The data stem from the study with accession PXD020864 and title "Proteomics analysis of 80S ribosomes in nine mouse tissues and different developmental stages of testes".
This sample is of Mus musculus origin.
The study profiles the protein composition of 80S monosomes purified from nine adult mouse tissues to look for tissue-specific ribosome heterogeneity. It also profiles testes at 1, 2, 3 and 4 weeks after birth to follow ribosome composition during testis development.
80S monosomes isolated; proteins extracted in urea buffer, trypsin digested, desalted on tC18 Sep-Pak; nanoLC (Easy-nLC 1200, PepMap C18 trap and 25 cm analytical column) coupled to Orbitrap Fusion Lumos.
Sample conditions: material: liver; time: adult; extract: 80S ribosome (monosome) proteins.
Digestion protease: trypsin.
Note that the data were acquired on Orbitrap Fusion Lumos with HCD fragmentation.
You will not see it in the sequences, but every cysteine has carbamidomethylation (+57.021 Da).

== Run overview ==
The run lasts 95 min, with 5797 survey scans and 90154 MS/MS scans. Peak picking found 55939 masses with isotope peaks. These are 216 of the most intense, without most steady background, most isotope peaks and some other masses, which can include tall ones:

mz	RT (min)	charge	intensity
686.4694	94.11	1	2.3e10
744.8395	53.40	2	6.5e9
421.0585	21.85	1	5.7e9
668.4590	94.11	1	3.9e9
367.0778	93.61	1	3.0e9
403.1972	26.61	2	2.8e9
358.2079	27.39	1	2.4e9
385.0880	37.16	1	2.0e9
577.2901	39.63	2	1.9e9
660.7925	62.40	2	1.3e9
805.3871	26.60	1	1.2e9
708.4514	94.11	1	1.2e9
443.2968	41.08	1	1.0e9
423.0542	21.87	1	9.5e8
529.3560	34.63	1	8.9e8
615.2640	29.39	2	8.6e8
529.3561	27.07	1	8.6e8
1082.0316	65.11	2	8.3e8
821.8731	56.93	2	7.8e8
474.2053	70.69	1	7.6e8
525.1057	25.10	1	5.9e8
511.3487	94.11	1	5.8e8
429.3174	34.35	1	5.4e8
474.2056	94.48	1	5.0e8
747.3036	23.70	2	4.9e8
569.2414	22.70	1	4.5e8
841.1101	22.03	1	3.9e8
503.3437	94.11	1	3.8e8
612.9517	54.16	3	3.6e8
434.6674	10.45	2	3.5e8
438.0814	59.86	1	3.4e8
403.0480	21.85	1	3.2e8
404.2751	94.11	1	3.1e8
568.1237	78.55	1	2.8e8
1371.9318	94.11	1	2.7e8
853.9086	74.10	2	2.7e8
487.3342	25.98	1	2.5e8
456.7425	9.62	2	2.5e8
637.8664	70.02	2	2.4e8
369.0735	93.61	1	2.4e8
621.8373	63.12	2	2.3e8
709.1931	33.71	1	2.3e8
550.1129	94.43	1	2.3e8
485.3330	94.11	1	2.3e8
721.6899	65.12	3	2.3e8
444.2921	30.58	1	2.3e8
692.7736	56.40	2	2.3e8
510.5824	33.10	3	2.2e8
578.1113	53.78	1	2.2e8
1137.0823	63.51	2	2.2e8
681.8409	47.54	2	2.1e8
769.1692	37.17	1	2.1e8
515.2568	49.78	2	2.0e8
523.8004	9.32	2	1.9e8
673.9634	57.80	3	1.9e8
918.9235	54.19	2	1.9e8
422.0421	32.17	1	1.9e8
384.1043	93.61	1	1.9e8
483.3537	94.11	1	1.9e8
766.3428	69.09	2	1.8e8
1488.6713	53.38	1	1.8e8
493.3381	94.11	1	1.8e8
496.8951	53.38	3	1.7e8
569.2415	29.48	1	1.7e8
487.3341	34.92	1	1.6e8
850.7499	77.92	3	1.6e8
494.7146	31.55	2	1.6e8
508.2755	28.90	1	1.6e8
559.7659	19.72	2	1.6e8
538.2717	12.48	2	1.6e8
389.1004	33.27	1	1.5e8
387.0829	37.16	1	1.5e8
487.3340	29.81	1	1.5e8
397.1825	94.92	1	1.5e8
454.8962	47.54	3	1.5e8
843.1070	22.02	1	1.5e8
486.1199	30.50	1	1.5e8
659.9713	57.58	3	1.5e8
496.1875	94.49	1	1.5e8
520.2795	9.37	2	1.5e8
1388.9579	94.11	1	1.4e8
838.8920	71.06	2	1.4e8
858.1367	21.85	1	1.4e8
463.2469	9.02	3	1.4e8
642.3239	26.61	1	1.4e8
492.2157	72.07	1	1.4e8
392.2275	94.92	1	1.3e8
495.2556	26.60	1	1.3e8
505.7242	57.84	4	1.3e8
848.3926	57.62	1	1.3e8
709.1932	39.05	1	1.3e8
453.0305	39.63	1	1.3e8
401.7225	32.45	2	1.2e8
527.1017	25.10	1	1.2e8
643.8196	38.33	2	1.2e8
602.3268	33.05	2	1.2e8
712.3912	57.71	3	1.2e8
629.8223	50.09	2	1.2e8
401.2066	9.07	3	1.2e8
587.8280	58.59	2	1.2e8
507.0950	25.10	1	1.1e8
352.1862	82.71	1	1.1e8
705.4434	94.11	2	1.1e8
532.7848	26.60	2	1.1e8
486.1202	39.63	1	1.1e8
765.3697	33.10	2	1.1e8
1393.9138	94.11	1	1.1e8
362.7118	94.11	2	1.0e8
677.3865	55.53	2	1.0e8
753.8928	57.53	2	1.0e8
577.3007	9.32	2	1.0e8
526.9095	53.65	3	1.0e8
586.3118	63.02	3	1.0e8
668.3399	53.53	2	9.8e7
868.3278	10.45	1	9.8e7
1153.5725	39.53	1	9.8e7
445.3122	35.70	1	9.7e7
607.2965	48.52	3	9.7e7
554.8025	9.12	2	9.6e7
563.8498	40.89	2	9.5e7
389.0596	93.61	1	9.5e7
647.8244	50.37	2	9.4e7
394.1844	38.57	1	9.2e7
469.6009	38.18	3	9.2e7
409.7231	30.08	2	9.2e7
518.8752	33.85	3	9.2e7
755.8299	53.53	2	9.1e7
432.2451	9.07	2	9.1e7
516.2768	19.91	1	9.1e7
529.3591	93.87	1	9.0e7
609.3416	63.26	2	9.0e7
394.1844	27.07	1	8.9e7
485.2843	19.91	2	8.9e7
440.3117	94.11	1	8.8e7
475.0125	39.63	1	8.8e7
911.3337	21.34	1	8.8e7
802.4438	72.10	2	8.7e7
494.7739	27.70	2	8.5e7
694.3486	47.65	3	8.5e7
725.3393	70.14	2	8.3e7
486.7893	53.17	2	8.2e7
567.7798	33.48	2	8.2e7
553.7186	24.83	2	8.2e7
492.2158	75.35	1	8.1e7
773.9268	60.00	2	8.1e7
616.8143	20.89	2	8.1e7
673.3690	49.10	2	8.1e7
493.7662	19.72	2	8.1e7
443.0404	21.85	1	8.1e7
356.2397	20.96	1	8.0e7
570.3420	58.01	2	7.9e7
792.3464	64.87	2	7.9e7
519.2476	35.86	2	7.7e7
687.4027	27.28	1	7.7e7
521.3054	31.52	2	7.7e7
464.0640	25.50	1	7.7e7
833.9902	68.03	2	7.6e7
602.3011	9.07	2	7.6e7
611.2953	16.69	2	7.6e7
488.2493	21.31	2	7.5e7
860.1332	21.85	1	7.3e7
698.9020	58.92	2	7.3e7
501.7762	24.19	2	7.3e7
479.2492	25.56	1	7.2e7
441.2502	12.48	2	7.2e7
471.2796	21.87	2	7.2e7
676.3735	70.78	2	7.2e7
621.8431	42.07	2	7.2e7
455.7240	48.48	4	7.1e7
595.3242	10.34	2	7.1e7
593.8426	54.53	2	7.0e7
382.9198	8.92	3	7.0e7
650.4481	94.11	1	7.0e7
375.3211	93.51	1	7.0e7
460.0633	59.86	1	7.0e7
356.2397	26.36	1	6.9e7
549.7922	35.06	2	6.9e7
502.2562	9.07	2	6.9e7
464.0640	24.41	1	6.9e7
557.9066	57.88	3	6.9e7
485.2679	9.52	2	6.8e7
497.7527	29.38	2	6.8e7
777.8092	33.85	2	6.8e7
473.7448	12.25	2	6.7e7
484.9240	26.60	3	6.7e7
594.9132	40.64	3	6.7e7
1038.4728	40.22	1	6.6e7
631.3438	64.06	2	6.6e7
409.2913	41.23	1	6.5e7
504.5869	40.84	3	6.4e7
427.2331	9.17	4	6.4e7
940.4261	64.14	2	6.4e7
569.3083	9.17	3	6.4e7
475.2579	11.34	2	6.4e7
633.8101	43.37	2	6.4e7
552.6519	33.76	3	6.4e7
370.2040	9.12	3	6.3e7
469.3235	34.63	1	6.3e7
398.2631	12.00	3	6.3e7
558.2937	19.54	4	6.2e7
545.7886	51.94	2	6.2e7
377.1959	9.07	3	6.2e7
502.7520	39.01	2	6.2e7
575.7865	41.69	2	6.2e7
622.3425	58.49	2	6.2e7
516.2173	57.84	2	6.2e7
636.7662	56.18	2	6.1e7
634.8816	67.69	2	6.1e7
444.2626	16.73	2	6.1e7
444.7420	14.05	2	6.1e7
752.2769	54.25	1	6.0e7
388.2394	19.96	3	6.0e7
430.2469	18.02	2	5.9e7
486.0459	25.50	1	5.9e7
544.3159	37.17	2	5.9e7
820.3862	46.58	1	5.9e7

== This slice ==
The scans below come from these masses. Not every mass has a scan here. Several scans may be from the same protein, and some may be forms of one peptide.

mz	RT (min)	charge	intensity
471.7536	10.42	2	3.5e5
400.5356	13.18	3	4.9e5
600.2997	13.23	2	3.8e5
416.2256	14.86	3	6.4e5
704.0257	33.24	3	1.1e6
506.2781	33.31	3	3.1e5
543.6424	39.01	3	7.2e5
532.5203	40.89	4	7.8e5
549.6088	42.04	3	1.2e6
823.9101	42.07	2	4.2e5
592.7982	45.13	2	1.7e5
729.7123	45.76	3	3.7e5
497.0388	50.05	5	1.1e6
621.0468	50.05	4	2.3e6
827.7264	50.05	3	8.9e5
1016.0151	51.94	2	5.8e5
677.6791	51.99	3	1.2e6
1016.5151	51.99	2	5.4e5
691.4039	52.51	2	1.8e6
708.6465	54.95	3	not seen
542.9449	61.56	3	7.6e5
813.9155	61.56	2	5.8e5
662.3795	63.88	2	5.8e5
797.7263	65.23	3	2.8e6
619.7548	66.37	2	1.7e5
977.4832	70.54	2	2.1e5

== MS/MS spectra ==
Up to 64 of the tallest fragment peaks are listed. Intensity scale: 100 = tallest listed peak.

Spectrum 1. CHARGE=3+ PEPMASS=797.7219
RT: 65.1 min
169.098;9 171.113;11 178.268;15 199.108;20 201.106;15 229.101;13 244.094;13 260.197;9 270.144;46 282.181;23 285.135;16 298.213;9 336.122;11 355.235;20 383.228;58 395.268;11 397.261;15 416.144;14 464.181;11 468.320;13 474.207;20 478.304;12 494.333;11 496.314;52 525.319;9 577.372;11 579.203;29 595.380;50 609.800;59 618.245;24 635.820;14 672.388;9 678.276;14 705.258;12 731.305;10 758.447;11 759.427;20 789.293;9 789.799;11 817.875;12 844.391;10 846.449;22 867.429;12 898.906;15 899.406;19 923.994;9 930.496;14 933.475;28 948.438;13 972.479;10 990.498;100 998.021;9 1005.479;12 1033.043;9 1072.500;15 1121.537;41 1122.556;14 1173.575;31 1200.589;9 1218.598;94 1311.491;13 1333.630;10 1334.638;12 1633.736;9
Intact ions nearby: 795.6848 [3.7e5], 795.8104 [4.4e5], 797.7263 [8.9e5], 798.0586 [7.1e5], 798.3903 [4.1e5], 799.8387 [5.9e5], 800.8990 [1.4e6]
Ions assigned: y2 at 260.20; y3 at 397.26; y4 at 525.32; y5 at 672.39; y6 at 759.43; y7 at 846.45; y8 at 933.48; y9 at 990.50; y10 at 1121.54; y11 at 1218.60; y11(2+) at 609.80; y12 at 1333.63; y15 at 1633.74; y16(2+) at 898.91; y17(2+) at 948.44; b2 at 199.11; b3 at 270.14; b4 at 383.23; b5 at 496.31; b6 at 595.38; b7 at 758.45; b9 at 930.50; b11 at 1173.58; y9-H2O at 972.48; y11-H2O at 1200.59; b5-H2O at 478.30; b6-H2O at 577.37; a2 at 171.11; a4 at 355.24; a5 at 468.32; internal-PA at 169.10; internal-PM-CO at 201.11; internal-PM at 229.10; internal-DQ at 244.09; internal-PAL at 282.18; internal-ALI at 298.21; internal-YGD at 336.12; internal-PALI at 395.27; internal-GDQD at 416.14; internal-YGDQ at 464.18; internal-PALIV at 494.33; y16(2+) isotope at 899.41; y12 isotope at 1334.64
Match: TPALIVYGDQDPMGSSSFQHLK - very strong
Source protein: Putative protein-lysine deacylase ABHD14B (Abhd14b, Q8VCR7)

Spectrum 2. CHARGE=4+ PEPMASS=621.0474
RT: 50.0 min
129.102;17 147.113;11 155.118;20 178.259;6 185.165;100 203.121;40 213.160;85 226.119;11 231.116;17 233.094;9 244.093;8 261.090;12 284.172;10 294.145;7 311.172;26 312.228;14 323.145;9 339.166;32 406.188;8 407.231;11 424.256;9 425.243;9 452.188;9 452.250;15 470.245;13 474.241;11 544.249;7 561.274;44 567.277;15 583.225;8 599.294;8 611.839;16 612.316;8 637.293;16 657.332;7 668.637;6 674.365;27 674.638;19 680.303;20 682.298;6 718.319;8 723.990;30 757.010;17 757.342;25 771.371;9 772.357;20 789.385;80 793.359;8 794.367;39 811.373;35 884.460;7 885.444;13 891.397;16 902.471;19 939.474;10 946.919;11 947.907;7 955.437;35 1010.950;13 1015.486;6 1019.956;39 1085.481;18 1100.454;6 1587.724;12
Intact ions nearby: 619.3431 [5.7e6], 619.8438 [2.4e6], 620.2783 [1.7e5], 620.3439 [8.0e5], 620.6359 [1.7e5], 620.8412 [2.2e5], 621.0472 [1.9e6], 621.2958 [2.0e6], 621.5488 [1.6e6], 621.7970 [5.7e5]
Ions assigned: y1 at 147.11; y2 at 284.17; y4 at 599.29; y6 at 811.37; y6(2+) at 406.19; y7 at 939.47; y12 at 1587.72; y12(2+) at 794.37; y16(2+) at 955.44; y16(3+) at 637.29; y17(2+) at 1019.96; y17(3+) at 680.30; y18(2+) at 1085.48; y18(3+) at 723.99; y19(3+) at 757.01; b2 at 213.16; b3 at 312.23; y1-H2O at 129.10; y6-H2O at 793.36; y16-NH3(2+) at 946.92; y17-H2O(2+) at 1010.95; a2 at 185.17; internal-VM-CO at 203.12; internal-VM at 231.12; internal-ME-CO at 233.09; internal-ME at 261.09; internal-GAGH at 323.15; y19(3+) isotope at 757.34
Match: VLVMEGAGHPCYLDKPDEWHK - very strong
Source protein: Putative protein-lysine deacylase ABHD14B (Abhd14b, Q8VCR7)

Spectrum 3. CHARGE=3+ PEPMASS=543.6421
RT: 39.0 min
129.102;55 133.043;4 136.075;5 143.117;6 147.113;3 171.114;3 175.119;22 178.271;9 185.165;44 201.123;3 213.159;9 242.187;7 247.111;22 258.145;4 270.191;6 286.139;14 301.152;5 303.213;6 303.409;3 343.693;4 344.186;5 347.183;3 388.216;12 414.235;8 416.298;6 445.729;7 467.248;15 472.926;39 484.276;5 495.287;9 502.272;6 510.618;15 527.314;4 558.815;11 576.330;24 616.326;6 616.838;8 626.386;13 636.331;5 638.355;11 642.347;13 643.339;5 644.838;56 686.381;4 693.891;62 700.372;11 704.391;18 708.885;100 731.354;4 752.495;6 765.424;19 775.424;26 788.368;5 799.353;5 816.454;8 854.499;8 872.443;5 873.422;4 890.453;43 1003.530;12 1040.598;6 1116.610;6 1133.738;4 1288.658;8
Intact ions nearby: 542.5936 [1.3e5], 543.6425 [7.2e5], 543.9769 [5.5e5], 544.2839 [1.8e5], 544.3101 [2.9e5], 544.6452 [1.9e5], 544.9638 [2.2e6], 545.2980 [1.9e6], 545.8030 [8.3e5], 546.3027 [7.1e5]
Ions assigned: y1 at 175.12; y2 at 303.21; y3 at 416.30; y4 at 576.33; y5 at 704.39; y6 at 775.42; y6(2+) at 388.22; y7 at 890.45; y7(2+) at 445.73; y8 at 1003.53; y8(2+) at 502.27; y9 at 1116.61; y9(2+) at 558.82; y10(2+) at 616.33; y11 at 1288.66; y11(2+) at 644.84; y12(2+) at 708.89; y12(3+) at 472.93; y13(2+) at 765.42; y13(3+) at 510.62; b2 at 213.16; b6 at 626.39; b8 at 854.50; y5-NH3(2+) at 344.19; y7-H2O at 872.44; y7-NH3 at 873.42; y11-NH3(2+) at 636.33; y12-NH3(2+) at 700.37; b5-H2O at 495.29; a2 at 185.17; internal-LK at 242.19; internal-GDI at 286.14; internal-KGD at 301.15; internal-LKGD at 414.24; imm C(cam) at 133.04
Match: VLKGDILDAQCLKR - very strong
Source protein: NADPH-dependent 3-keto-steroid reductase Hsd3b5 (Hsd3b5, Q61694) (or a close relative)

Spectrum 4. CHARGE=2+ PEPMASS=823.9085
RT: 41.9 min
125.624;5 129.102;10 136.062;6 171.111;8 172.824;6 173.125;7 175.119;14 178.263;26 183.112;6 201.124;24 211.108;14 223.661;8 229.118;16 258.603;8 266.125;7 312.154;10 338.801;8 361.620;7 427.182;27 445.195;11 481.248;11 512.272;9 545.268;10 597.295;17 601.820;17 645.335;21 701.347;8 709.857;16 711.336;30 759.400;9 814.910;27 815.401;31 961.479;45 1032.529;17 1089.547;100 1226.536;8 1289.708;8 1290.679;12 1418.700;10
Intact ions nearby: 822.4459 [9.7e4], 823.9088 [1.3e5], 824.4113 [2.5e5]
Ions assigned: y1 at 175.12; y5 at 597.30; y6 at 711.34; y8 at 961.48; y8(2+) at 481.25; y9 at 1032.53; y10 at 1089.55; y10(2+) at 545.27; y11(2+) at 601.82; y12(2+) at 645.34; y13 at 1418.70; y13(2+) at 709.86; y14(2+) at 759.40; b2 at 229.12; b4 at 445.20; y13-NH3(2+) at 701.35; b2-H2O at 211.11; b4-H2O at 427.18; a2 at 201.12; parent-H2O(2+) at 814.91; parent-NH3(2+) at 815.40; internal-IG at 171.11; internal-GAH at 266.13
Match: EVESIGAHLNAYSTR - very strong
Source protein: Cytochrome b-c1 complex subunit 1, mitochondrial (Uqcrc1, Q9CZ13)

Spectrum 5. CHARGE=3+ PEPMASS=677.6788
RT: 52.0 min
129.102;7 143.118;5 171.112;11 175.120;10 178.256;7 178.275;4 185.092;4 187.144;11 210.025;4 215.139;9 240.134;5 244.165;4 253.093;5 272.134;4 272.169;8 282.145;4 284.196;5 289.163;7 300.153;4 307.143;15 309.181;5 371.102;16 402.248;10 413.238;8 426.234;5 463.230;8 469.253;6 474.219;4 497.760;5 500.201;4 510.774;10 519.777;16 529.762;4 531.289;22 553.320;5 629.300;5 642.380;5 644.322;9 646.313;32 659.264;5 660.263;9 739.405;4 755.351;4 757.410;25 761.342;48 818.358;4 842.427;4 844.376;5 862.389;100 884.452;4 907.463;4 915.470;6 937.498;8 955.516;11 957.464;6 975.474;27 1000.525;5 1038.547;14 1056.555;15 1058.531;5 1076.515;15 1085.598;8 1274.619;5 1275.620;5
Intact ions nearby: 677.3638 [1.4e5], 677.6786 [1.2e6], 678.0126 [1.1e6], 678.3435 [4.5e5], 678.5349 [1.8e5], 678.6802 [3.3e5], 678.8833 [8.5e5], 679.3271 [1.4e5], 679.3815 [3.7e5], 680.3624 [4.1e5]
Ions assigned: y1 at 175.12; y2 at 289.16; y3 at 402.25; y4 at 531.29; y5 at 646.31; y6 at 761.34; y7 at 862.39; y8 at 975.47; y9 at 1076.52; y11 at 1274.62; b2 at 171.11; b3 at 284.20; b4 at 413.24; b6 at 642.38; b7 at 757.41; b9 at 955.52; b10 at 1056.56; y2-NH3 at 272.13; y7-H2O at 844.38; y8-H2O at 957.46; y9-H2O(2+) at 529.76; b7-H2O at 739.41; b9-H2O at 937.50; b9-H2O(2+) at 469.25; b10-H2O at 1038.55; b10-H2O(2+) at 519.78; a2 at 143.12; internal-TL-CO at 187.14; internal-TL at 215.14; internal-GIE-H2O at 282.15; internal-GIE at 300.15; internal-EKTD at 474.22; y11 isotope at 1275.62
Match: LGIEKTDPTTLTDDEINR - very strong
Source protein: C-1-tetrahydrofolate synthase, cytoplasmic (Mthfd1, Q922D8)

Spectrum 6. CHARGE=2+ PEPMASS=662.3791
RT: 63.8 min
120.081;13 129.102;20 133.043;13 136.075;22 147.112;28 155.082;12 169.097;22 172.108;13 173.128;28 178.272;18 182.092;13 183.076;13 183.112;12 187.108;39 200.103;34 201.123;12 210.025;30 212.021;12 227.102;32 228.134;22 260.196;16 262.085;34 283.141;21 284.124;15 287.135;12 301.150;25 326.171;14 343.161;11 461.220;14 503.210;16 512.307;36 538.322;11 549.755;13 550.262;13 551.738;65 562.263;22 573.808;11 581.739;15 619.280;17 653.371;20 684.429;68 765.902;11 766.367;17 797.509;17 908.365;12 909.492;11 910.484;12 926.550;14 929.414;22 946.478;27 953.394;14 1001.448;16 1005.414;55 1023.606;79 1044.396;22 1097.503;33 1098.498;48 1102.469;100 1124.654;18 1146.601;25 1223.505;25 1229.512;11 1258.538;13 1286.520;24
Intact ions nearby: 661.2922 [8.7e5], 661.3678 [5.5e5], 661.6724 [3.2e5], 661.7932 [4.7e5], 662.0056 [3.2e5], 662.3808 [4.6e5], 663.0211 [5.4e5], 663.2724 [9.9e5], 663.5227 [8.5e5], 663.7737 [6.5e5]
Ions assigned: y1 at 147.11; y2 at 260.20; y6 at 684.43; y7 at 797.51; y8 at 926.55; y9 at 1023.61; y9(2+) at 512.31; y10 at 1124.65; b2 at 200.10; b3 at 301.15; y1-H2O at 129.10; b2-H2O at 182.09; b2-NH3 at 183.08; b3-H2O at 283.14; b3-NH3 at 284.12; a2 at 172.11; parent-H2O(2+) at 653.37; internal-IPD at 326.17; internal-PDIVL at 538.32
Match: QATPEIPDIVLK - very strong
Source protein: Transport and Golgi organization protein 1 homolog (Mia3, Q8BI84)

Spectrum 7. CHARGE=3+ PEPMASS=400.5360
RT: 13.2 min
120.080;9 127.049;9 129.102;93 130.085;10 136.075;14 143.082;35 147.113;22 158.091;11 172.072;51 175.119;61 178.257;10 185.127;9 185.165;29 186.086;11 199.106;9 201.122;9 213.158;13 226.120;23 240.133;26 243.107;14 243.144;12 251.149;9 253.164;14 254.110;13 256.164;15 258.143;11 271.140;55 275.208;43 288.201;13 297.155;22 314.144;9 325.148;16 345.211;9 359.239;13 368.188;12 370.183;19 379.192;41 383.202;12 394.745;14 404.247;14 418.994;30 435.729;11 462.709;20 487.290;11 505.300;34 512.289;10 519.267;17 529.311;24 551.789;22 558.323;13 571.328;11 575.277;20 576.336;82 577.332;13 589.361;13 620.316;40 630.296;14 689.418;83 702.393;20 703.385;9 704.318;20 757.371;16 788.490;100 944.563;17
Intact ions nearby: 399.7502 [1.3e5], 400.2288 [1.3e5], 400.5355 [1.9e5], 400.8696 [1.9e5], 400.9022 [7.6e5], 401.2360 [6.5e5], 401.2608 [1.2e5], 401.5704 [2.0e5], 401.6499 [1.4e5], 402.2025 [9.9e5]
Ions assigned: y1 at 175.12; y2 at 288.20; y3 at 359.24; y4 at 519.27; y5 at 620.32; y6 at 757.37; y6(2+) at 379.19; y7(2+) at 435.73; b2 at 172.07; y1-NH3 at 158.09; y6-H2O(2+) at 370.18
Match: NGGTLHTCALR - very strong
Source protein: NADPH-dependent 3-keto-steroid reductase Hsd3b5 (Hsd3b5, Q61694) (or a close relative)

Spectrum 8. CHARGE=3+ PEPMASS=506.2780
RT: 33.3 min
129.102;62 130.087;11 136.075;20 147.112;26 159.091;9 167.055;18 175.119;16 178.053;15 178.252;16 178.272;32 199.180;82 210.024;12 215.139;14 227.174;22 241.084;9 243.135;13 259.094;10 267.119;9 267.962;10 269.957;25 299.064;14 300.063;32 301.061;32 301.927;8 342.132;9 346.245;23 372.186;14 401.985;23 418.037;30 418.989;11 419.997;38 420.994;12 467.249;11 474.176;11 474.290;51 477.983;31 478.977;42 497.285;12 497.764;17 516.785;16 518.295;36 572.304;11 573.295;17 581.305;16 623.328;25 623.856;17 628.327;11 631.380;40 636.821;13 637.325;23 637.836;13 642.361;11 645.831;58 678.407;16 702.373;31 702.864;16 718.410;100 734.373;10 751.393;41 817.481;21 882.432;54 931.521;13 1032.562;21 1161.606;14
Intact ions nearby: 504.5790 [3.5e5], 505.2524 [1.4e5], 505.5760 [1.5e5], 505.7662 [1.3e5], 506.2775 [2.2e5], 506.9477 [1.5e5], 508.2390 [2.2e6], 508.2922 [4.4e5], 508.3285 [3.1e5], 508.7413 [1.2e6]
Ions assigned: y1 at 147.11; y3 at 346.25; y5 at 518.30; y6 at 631.38; y7 at 718.41; y8 at 817.48; y9 at 931.52; y10 at 1032.56; y10(2+) at 516.79; y11 at 1161.61; y11(2+) at 581.31; y12(2+) at 645.83; y13(2+) at 702.37; b2 at 227.17; y1-H2O at 129.10; y1-NH3 at 130.09; y11-H2O(2+) at 572.30; y12-H2O(2+) at 636.82; y12-NH3(2+) at 637.33; b4-H2O at 467.25; a2 at 199.18; internal-GDKA at 372.19
Match: ILEETNVSLGDKAK - very strong
Source protein: Transport and Golgi organization protein 1 homolog (Mia3, Q8BI84)

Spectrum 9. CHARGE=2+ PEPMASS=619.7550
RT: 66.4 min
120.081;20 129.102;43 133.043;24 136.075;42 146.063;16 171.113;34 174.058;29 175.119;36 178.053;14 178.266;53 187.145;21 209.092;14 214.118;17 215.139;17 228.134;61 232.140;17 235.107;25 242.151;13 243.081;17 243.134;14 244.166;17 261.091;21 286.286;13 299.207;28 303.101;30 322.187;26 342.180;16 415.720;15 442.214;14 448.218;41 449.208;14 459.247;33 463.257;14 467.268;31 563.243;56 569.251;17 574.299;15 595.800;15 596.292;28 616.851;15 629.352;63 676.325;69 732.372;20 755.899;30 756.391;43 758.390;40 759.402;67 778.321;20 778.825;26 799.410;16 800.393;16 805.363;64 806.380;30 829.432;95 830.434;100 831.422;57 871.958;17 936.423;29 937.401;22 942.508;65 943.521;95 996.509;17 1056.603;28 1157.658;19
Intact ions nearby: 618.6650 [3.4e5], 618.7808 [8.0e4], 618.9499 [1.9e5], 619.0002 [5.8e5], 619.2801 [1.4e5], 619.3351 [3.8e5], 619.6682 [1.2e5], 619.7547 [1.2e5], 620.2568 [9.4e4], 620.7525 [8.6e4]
Ions assigned: y1 at 175.12; y2 at 232.14; y4 at 448.22; y5 at 563.24; y6 at 676.33; y7 at 805.36; b1 at 174.06; b2 at 303.10; a1 at 146.06
Match: (+42.01)-MEMELDSEGR - very strong
Source protein: Nicotinate phosphoribosyltransferase (Naprt, Q8CC86)
Probably co-isolated: IGGVQQDTILAEGLHFR [z=3] - b2 at 171.11; b3 at 228.13; y2 at 322.19; y3 at 459.25; y5 at 629.35; y6 at 758.39; y7 at 829.43; y8 at 942.51

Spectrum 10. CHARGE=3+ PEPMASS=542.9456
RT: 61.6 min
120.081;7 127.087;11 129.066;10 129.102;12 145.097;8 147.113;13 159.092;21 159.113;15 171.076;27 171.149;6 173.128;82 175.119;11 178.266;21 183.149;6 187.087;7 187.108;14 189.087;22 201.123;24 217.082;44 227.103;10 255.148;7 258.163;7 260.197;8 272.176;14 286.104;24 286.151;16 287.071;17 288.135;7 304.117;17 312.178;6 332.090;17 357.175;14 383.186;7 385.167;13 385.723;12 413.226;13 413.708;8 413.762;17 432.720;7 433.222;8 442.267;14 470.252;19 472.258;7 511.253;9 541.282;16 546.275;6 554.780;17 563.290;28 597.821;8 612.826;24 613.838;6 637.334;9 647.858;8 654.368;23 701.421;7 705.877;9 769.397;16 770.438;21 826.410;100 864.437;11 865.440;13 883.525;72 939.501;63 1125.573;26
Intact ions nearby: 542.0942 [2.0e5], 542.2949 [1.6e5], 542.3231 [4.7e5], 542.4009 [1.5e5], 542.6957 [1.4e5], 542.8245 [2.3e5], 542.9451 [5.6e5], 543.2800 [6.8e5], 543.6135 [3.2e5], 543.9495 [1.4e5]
Ions assigned: y1 at 175.12; y2 at 312.18; y3 at 413.23; y4 at 541.28; y5 at 654.37; y6 at 769.40; y7 at 826.41; y7(2+) at 413.71; y8 at 939.50; y8(2+) at 470.25; y9 at 1125.57; y9(2+) at 563.29; y10(2+) at 612.83; y12(2+) at 705.88; b2 at 217.08; b3 at 304.12; y5-NH3 at 637.33; y9-NH3(2+) at 554.78; b3-H2O at 286.10; b4-H2O at 385.17; a2 at 189.09; internal-SV-CO at 159.11; internal-SV at 187.11; internal-DLQ at 357.18; internal-SVVW at 472.26; imm W at 159.09
Match: TDSVVWLGDLQTHR - very strong
Source protein: Antigen-presenting glycoprotein CD1d1 (Cd1d1, P11609)

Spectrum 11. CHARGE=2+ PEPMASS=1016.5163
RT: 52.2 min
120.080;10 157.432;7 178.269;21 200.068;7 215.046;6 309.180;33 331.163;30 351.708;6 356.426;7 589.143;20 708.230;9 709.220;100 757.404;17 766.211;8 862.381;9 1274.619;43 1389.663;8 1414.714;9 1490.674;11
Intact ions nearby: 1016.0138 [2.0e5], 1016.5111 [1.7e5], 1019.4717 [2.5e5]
Ions assigned: y7 at 862.38; y11 at 1274.62; y12 at 1389.66; y13 at 1490.67; b7 at 757.40
Match: LGIEKTDPTTLTDDEINR selected as M+1 - weak
Source protein: C-1-tetrahydrofolate synthase, cytoplasmic (Mthfd1, Q922D8), if the peptide is right

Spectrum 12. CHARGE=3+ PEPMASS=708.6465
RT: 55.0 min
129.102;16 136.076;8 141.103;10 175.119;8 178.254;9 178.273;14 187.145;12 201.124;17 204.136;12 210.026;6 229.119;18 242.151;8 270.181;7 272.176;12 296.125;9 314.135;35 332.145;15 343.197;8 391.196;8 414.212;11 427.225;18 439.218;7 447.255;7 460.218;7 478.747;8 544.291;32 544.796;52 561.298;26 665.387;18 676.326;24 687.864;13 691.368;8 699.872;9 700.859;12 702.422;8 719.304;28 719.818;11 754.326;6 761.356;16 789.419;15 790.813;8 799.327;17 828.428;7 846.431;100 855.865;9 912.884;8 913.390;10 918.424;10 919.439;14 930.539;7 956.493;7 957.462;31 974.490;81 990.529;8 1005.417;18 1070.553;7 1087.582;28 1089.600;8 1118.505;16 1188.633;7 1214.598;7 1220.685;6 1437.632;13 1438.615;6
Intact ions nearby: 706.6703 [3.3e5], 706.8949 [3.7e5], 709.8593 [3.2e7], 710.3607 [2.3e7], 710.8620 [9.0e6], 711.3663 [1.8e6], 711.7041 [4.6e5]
Ions assigned: y1 at 175.12; y12 at 1437.63; y12(2+) at 719.30; y13(2+) at 799.33; y14(2+) at 855.87; y15(2+) at 912.88; b3 at 414.21; y13-NH3(2+) at 790.81; a2 at 272.18; y15(2+) isotope at 913.39
Match: LWNLCPDNMEACKSETR - strong
Source protein: THO complex subunit 1 (Thoc1, Q8R3N6)

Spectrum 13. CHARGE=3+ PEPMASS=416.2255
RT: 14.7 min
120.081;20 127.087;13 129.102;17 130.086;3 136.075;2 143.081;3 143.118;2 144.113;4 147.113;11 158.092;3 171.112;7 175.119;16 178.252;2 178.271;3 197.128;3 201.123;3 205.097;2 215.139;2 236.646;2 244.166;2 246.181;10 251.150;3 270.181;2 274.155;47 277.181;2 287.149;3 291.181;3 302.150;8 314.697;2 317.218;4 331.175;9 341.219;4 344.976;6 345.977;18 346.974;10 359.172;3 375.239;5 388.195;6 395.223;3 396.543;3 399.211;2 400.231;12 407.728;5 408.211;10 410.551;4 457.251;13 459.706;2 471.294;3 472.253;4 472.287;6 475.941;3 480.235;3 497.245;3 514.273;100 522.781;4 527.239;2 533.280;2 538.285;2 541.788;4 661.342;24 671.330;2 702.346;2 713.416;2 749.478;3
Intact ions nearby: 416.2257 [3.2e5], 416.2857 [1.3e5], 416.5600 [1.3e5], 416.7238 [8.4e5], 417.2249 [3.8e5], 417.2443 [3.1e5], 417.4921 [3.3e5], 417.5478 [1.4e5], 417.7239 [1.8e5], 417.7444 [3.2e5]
Ions assigned: y1 at 175.12; y3 at 375.24; y4 at 472.29; y4(2+) at 236.65; y5(2+) at 314.70; y7(2+) at 407.73; y8(2+) at 472.25; b6(2+) at 388.20; b8(2+) at 480.24; y1-NH3 at 158.09; y7-NH3(2+) at 399.21; y9-NH3(2+) at 541.79; b2-NH3 at 287.15; parent-NH3(3+) at 410.55; imm F at 120.08
Match: FREGERPSLR - very strong
Source protein: Eukaryotic translation initiation factor 3 subunit M (Eif3m, Q99JX4)

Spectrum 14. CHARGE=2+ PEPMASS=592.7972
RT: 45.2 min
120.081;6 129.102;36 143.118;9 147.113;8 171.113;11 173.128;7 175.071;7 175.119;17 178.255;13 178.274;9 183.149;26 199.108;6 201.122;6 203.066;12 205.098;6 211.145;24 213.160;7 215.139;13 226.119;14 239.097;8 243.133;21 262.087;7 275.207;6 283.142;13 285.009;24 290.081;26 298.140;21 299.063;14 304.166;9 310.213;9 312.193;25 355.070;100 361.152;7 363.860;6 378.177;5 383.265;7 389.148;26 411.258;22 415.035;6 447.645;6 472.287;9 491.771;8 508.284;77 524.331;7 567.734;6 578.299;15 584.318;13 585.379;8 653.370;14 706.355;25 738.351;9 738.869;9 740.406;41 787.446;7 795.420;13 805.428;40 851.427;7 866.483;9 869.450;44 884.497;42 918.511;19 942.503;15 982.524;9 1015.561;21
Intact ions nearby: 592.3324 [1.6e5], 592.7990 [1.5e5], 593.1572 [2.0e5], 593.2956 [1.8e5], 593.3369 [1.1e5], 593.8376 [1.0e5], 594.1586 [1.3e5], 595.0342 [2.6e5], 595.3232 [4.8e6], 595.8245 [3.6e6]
Ions assigned: y1 at 175.12; y4 at 524.33; y5 at 653.37; y6 at 740.41; y7 at 869.45; y8 at 982.52; y8(2+) at 491.77; b2 at 203.07; b3-H2O at 298.14; a2 at 175.07
Match: DSLESELVHR - very strong
Source protein: Transport and Golgi organization protein 1 homolog (Mia3, Q8BI84)

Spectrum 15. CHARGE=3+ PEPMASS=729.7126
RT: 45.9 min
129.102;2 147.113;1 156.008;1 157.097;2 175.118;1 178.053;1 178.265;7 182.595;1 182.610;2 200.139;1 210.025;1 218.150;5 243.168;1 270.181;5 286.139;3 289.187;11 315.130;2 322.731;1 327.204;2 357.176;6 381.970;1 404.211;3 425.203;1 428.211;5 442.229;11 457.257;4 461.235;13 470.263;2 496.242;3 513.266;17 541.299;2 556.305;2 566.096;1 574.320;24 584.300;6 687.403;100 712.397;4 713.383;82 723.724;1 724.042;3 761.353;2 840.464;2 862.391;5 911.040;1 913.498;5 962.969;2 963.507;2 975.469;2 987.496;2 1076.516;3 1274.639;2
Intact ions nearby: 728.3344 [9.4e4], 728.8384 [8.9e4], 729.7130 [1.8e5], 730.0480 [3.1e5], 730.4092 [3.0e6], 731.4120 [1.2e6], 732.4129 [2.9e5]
Against scan 5, this peptide measures about 156.10 Da heavier. Recurring here: scan 5's y1, y7, y8 and y9. Moved by the same mass: that scan's b7 to 913.50 (b8 here).
Ions assigned: y1 at 175.12; y7 at 862.39; y8 at 975.47; y9 at 1076.52; b8 at 913.50; b8(2+) at 457.26; b10(2+) at 556.31; parent-NH3(3+) at 724.04
Match: RLGIEKTDPTTLTDDEINR - strong
Source protein: C-1-tetrahydrofolate synthase, cytoplasmic (Mthfd1, Q922D8)

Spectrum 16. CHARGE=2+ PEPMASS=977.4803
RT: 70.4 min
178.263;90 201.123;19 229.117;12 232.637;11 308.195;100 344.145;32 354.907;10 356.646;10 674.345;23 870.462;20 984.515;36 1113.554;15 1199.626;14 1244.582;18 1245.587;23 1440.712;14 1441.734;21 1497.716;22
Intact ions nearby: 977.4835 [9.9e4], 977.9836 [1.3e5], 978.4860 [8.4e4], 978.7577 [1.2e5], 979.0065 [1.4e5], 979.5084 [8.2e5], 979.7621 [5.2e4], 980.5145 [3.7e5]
Ions assigned: y7 at 674.35; y9 at 870.46; y11 at 984.52; y12 at 1113.55; y13 at 1244.58; y15 at 1440.71; y16 at 1497.72; b2 at 229.12; b3 at 344.15; a2 at 201.12; y13 isotope at 1245.59
Match: DIDLGPVMEGGPVGAGDVQK - strong
Source protein: Transport and Golgi organization protein 1 homolog (Mia3, Q8BI84)

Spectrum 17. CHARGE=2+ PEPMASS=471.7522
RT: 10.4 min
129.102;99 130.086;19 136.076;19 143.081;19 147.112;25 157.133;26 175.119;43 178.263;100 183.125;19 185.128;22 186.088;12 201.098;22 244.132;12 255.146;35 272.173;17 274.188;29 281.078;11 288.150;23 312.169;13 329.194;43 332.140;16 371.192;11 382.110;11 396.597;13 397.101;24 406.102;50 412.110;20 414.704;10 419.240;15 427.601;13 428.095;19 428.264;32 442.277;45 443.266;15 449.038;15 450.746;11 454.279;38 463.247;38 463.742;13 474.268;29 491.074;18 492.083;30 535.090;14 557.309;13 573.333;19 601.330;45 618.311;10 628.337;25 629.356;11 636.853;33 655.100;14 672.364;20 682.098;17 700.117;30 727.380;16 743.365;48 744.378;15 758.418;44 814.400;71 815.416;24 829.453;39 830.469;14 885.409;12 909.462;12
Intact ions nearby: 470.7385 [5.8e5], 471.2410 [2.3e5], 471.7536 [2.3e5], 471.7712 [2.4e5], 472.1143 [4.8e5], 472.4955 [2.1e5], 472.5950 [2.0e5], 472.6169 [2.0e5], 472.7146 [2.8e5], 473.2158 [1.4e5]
Ions assigned: y1 at 175.12; y2 at 272.17; y4 at 442.28; y5 at 557.31; y6 at 628.34; y7 at 743.37; y8 at 814.40; y2-NH3 at 255.15; parent-NH3(2+) at 463.25
Match: KADADGIPR - very strong
Source protein: Mitochondrial translation release factor in rescue (Mtrfr, Q80VP5)
Probably co-isolated: IAGQVAAANK [z=2] - y1 at 147.11; b2 at 185.13; y5 at 474.27; y6 at 573.33; y8 at 758.42; y9 at 829.45

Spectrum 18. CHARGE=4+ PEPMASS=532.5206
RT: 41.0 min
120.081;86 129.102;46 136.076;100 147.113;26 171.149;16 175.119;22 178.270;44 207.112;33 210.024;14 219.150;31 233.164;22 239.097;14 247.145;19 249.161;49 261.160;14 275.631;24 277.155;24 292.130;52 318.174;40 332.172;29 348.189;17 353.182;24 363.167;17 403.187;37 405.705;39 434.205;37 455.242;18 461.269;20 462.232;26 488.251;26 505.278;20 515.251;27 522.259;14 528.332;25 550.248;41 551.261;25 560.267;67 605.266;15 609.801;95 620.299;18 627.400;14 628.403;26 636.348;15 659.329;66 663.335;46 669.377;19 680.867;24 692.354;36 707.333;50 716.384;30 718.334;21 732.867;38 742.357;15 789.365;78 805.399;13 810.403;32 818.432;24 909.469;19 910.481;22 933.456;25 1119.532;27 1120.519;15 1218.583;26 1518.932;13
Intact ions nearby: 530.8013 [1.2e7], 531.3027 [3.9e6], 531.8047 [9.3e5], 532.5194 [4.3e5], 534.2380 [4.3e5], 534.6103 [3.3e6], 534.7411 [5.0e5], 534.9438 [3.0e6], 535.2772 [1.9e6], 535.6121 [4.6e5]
Ions assigned: y1 at 147.11; y3 at 348.19; y4 at 461.27; y7 at 818.43; y8 at 933.46; y10 at 1119.53; y10(2+) at 560.27; y11 at 1218.58; y11(2+) at 609.80; y12(2+) at 659.33; y13(2+) at 732.87; b4 at 403.19; b5 at 550.25; b5(2+) at 275.63; b6 at 663.34; b6(2+) at 332.17; b7 at 810.40; b7(2+) at 405.71; b8 at 909.47; b8(2+) at 455.24; y1-H2O at 129.10; y10-H2O(2+) at 551.26; a5 at 522.26; internal-FV-CO at 219.15; internal-FL-CO at 233.16; internal-FV at 247.15; internal-FL at 261.16; imm F at 120.08
Match: AHGHFLFVVGEDDKNLNSK - very strong
Source protein: Bile acid-CoA:amino acid N-acyltransferase (Baat, Q91X34)

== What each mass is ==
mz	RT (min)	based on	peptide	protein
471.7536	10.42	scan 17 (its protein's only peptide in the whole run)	KADADGIPR	Mtrfr (rests on one peptide)
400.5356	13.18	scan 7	NGGTLHTCALR	Hsd3b5 (or a close relative)
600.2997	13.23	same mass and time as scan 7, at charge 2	NGGTLHTCALR	Hsd3b5 (or a close relative)
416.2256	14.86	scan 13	FREGERPSLR	Eif3m
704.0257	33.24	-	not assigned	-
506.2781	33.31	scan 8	ILEETNVSLGDKAK	Mia3
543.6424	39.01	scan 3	VLKGDILDAQCLKR	Hsd3b5 (or a close relative)
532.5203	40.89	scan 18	AHGHFLFVVGEDDKNLNSK	Baat
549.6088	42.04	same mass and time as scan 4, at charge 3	EVESIGAHLNAYSTR	Uqcrc1
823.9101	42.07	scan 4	EVESIGAHLNAYSTR	Uqcrc1
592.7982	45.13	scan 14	DSLESELVHR	Mia3
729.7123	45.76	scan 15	RLGIEKTDPTTLTDDEINR	Mthfd1
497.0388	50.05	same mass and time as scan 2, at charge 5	VLVMEGAGHPCYLDKPDEWHK	Abhd14b
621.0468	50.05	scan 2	VLVMEGAGHPCYLDKPDEWHK	Abhd14b
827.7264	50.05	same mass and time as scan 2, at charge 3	VLVMEGAGHPCYLDKPDEWHK	Abhd14b
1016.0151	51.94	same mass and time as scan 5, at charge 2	LGIEKTDPTTLTDDEINR	Mthfd1
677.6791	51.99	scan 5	LGIEKTDPTTLTDDEINR	Mthfd1
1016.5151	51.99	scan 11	LGIEKTDPTTLTDDEINR selected as M+1 (uncertain)	Mthfd1, if the peptide is right
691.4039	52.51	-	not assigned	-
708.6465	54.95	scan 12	LWNLCPDNMEACKSETR	Thoc1
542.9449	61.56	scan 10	TDSVVWLGDLQTHR	Cd1d1
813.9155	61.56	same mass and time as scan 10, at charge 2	TDSVVWLGDLQTHR	Cd1d1
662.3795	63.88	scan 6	QATPEIPDIVLK	Mia3
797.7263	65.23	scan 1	TPALIVYGDQDPMGSSSFQHLK	Abhd14b
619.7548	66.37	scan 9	(+42.01)-MEMELDSEGR	Naprt
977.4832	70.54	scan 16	DIDLGPVMEGGPVGAGDVQK	Mia3

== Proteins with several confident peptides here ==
- Scans 1 and 2: 2 peptides of Putative protein-lysine deacylase ABHD14B (Abhd14b, Q8VCR7). These scans cover residues 152-173 and 180-200 of its 210 residues.
- Scans 3 and 7: 2 peptides of NADPH-dependent 3-keto-steroid reductase Hsd3b5 (Hsd3b5, Q61694). These scans cover residues 58-71 and 176-186 of its 373 residues. Each could also come from a close relative.
- Scans 5 and 15: 2 peptides of C-1-tetrahydrofolate synthase, cytoplasmic (Mthfd1, Q922D8). These scans cover residues 499-517 of its 935 residues. Scan 11 may belong here too.
- Scans 6, 8, 14 and 16: 4 peptides of Transport and Golgi organization protein 1 homolog (Mia3, Q8BI84). These scans cover residues 536-545, 886-897, 1135-1154 and 1298-1311 of its 1930 residues.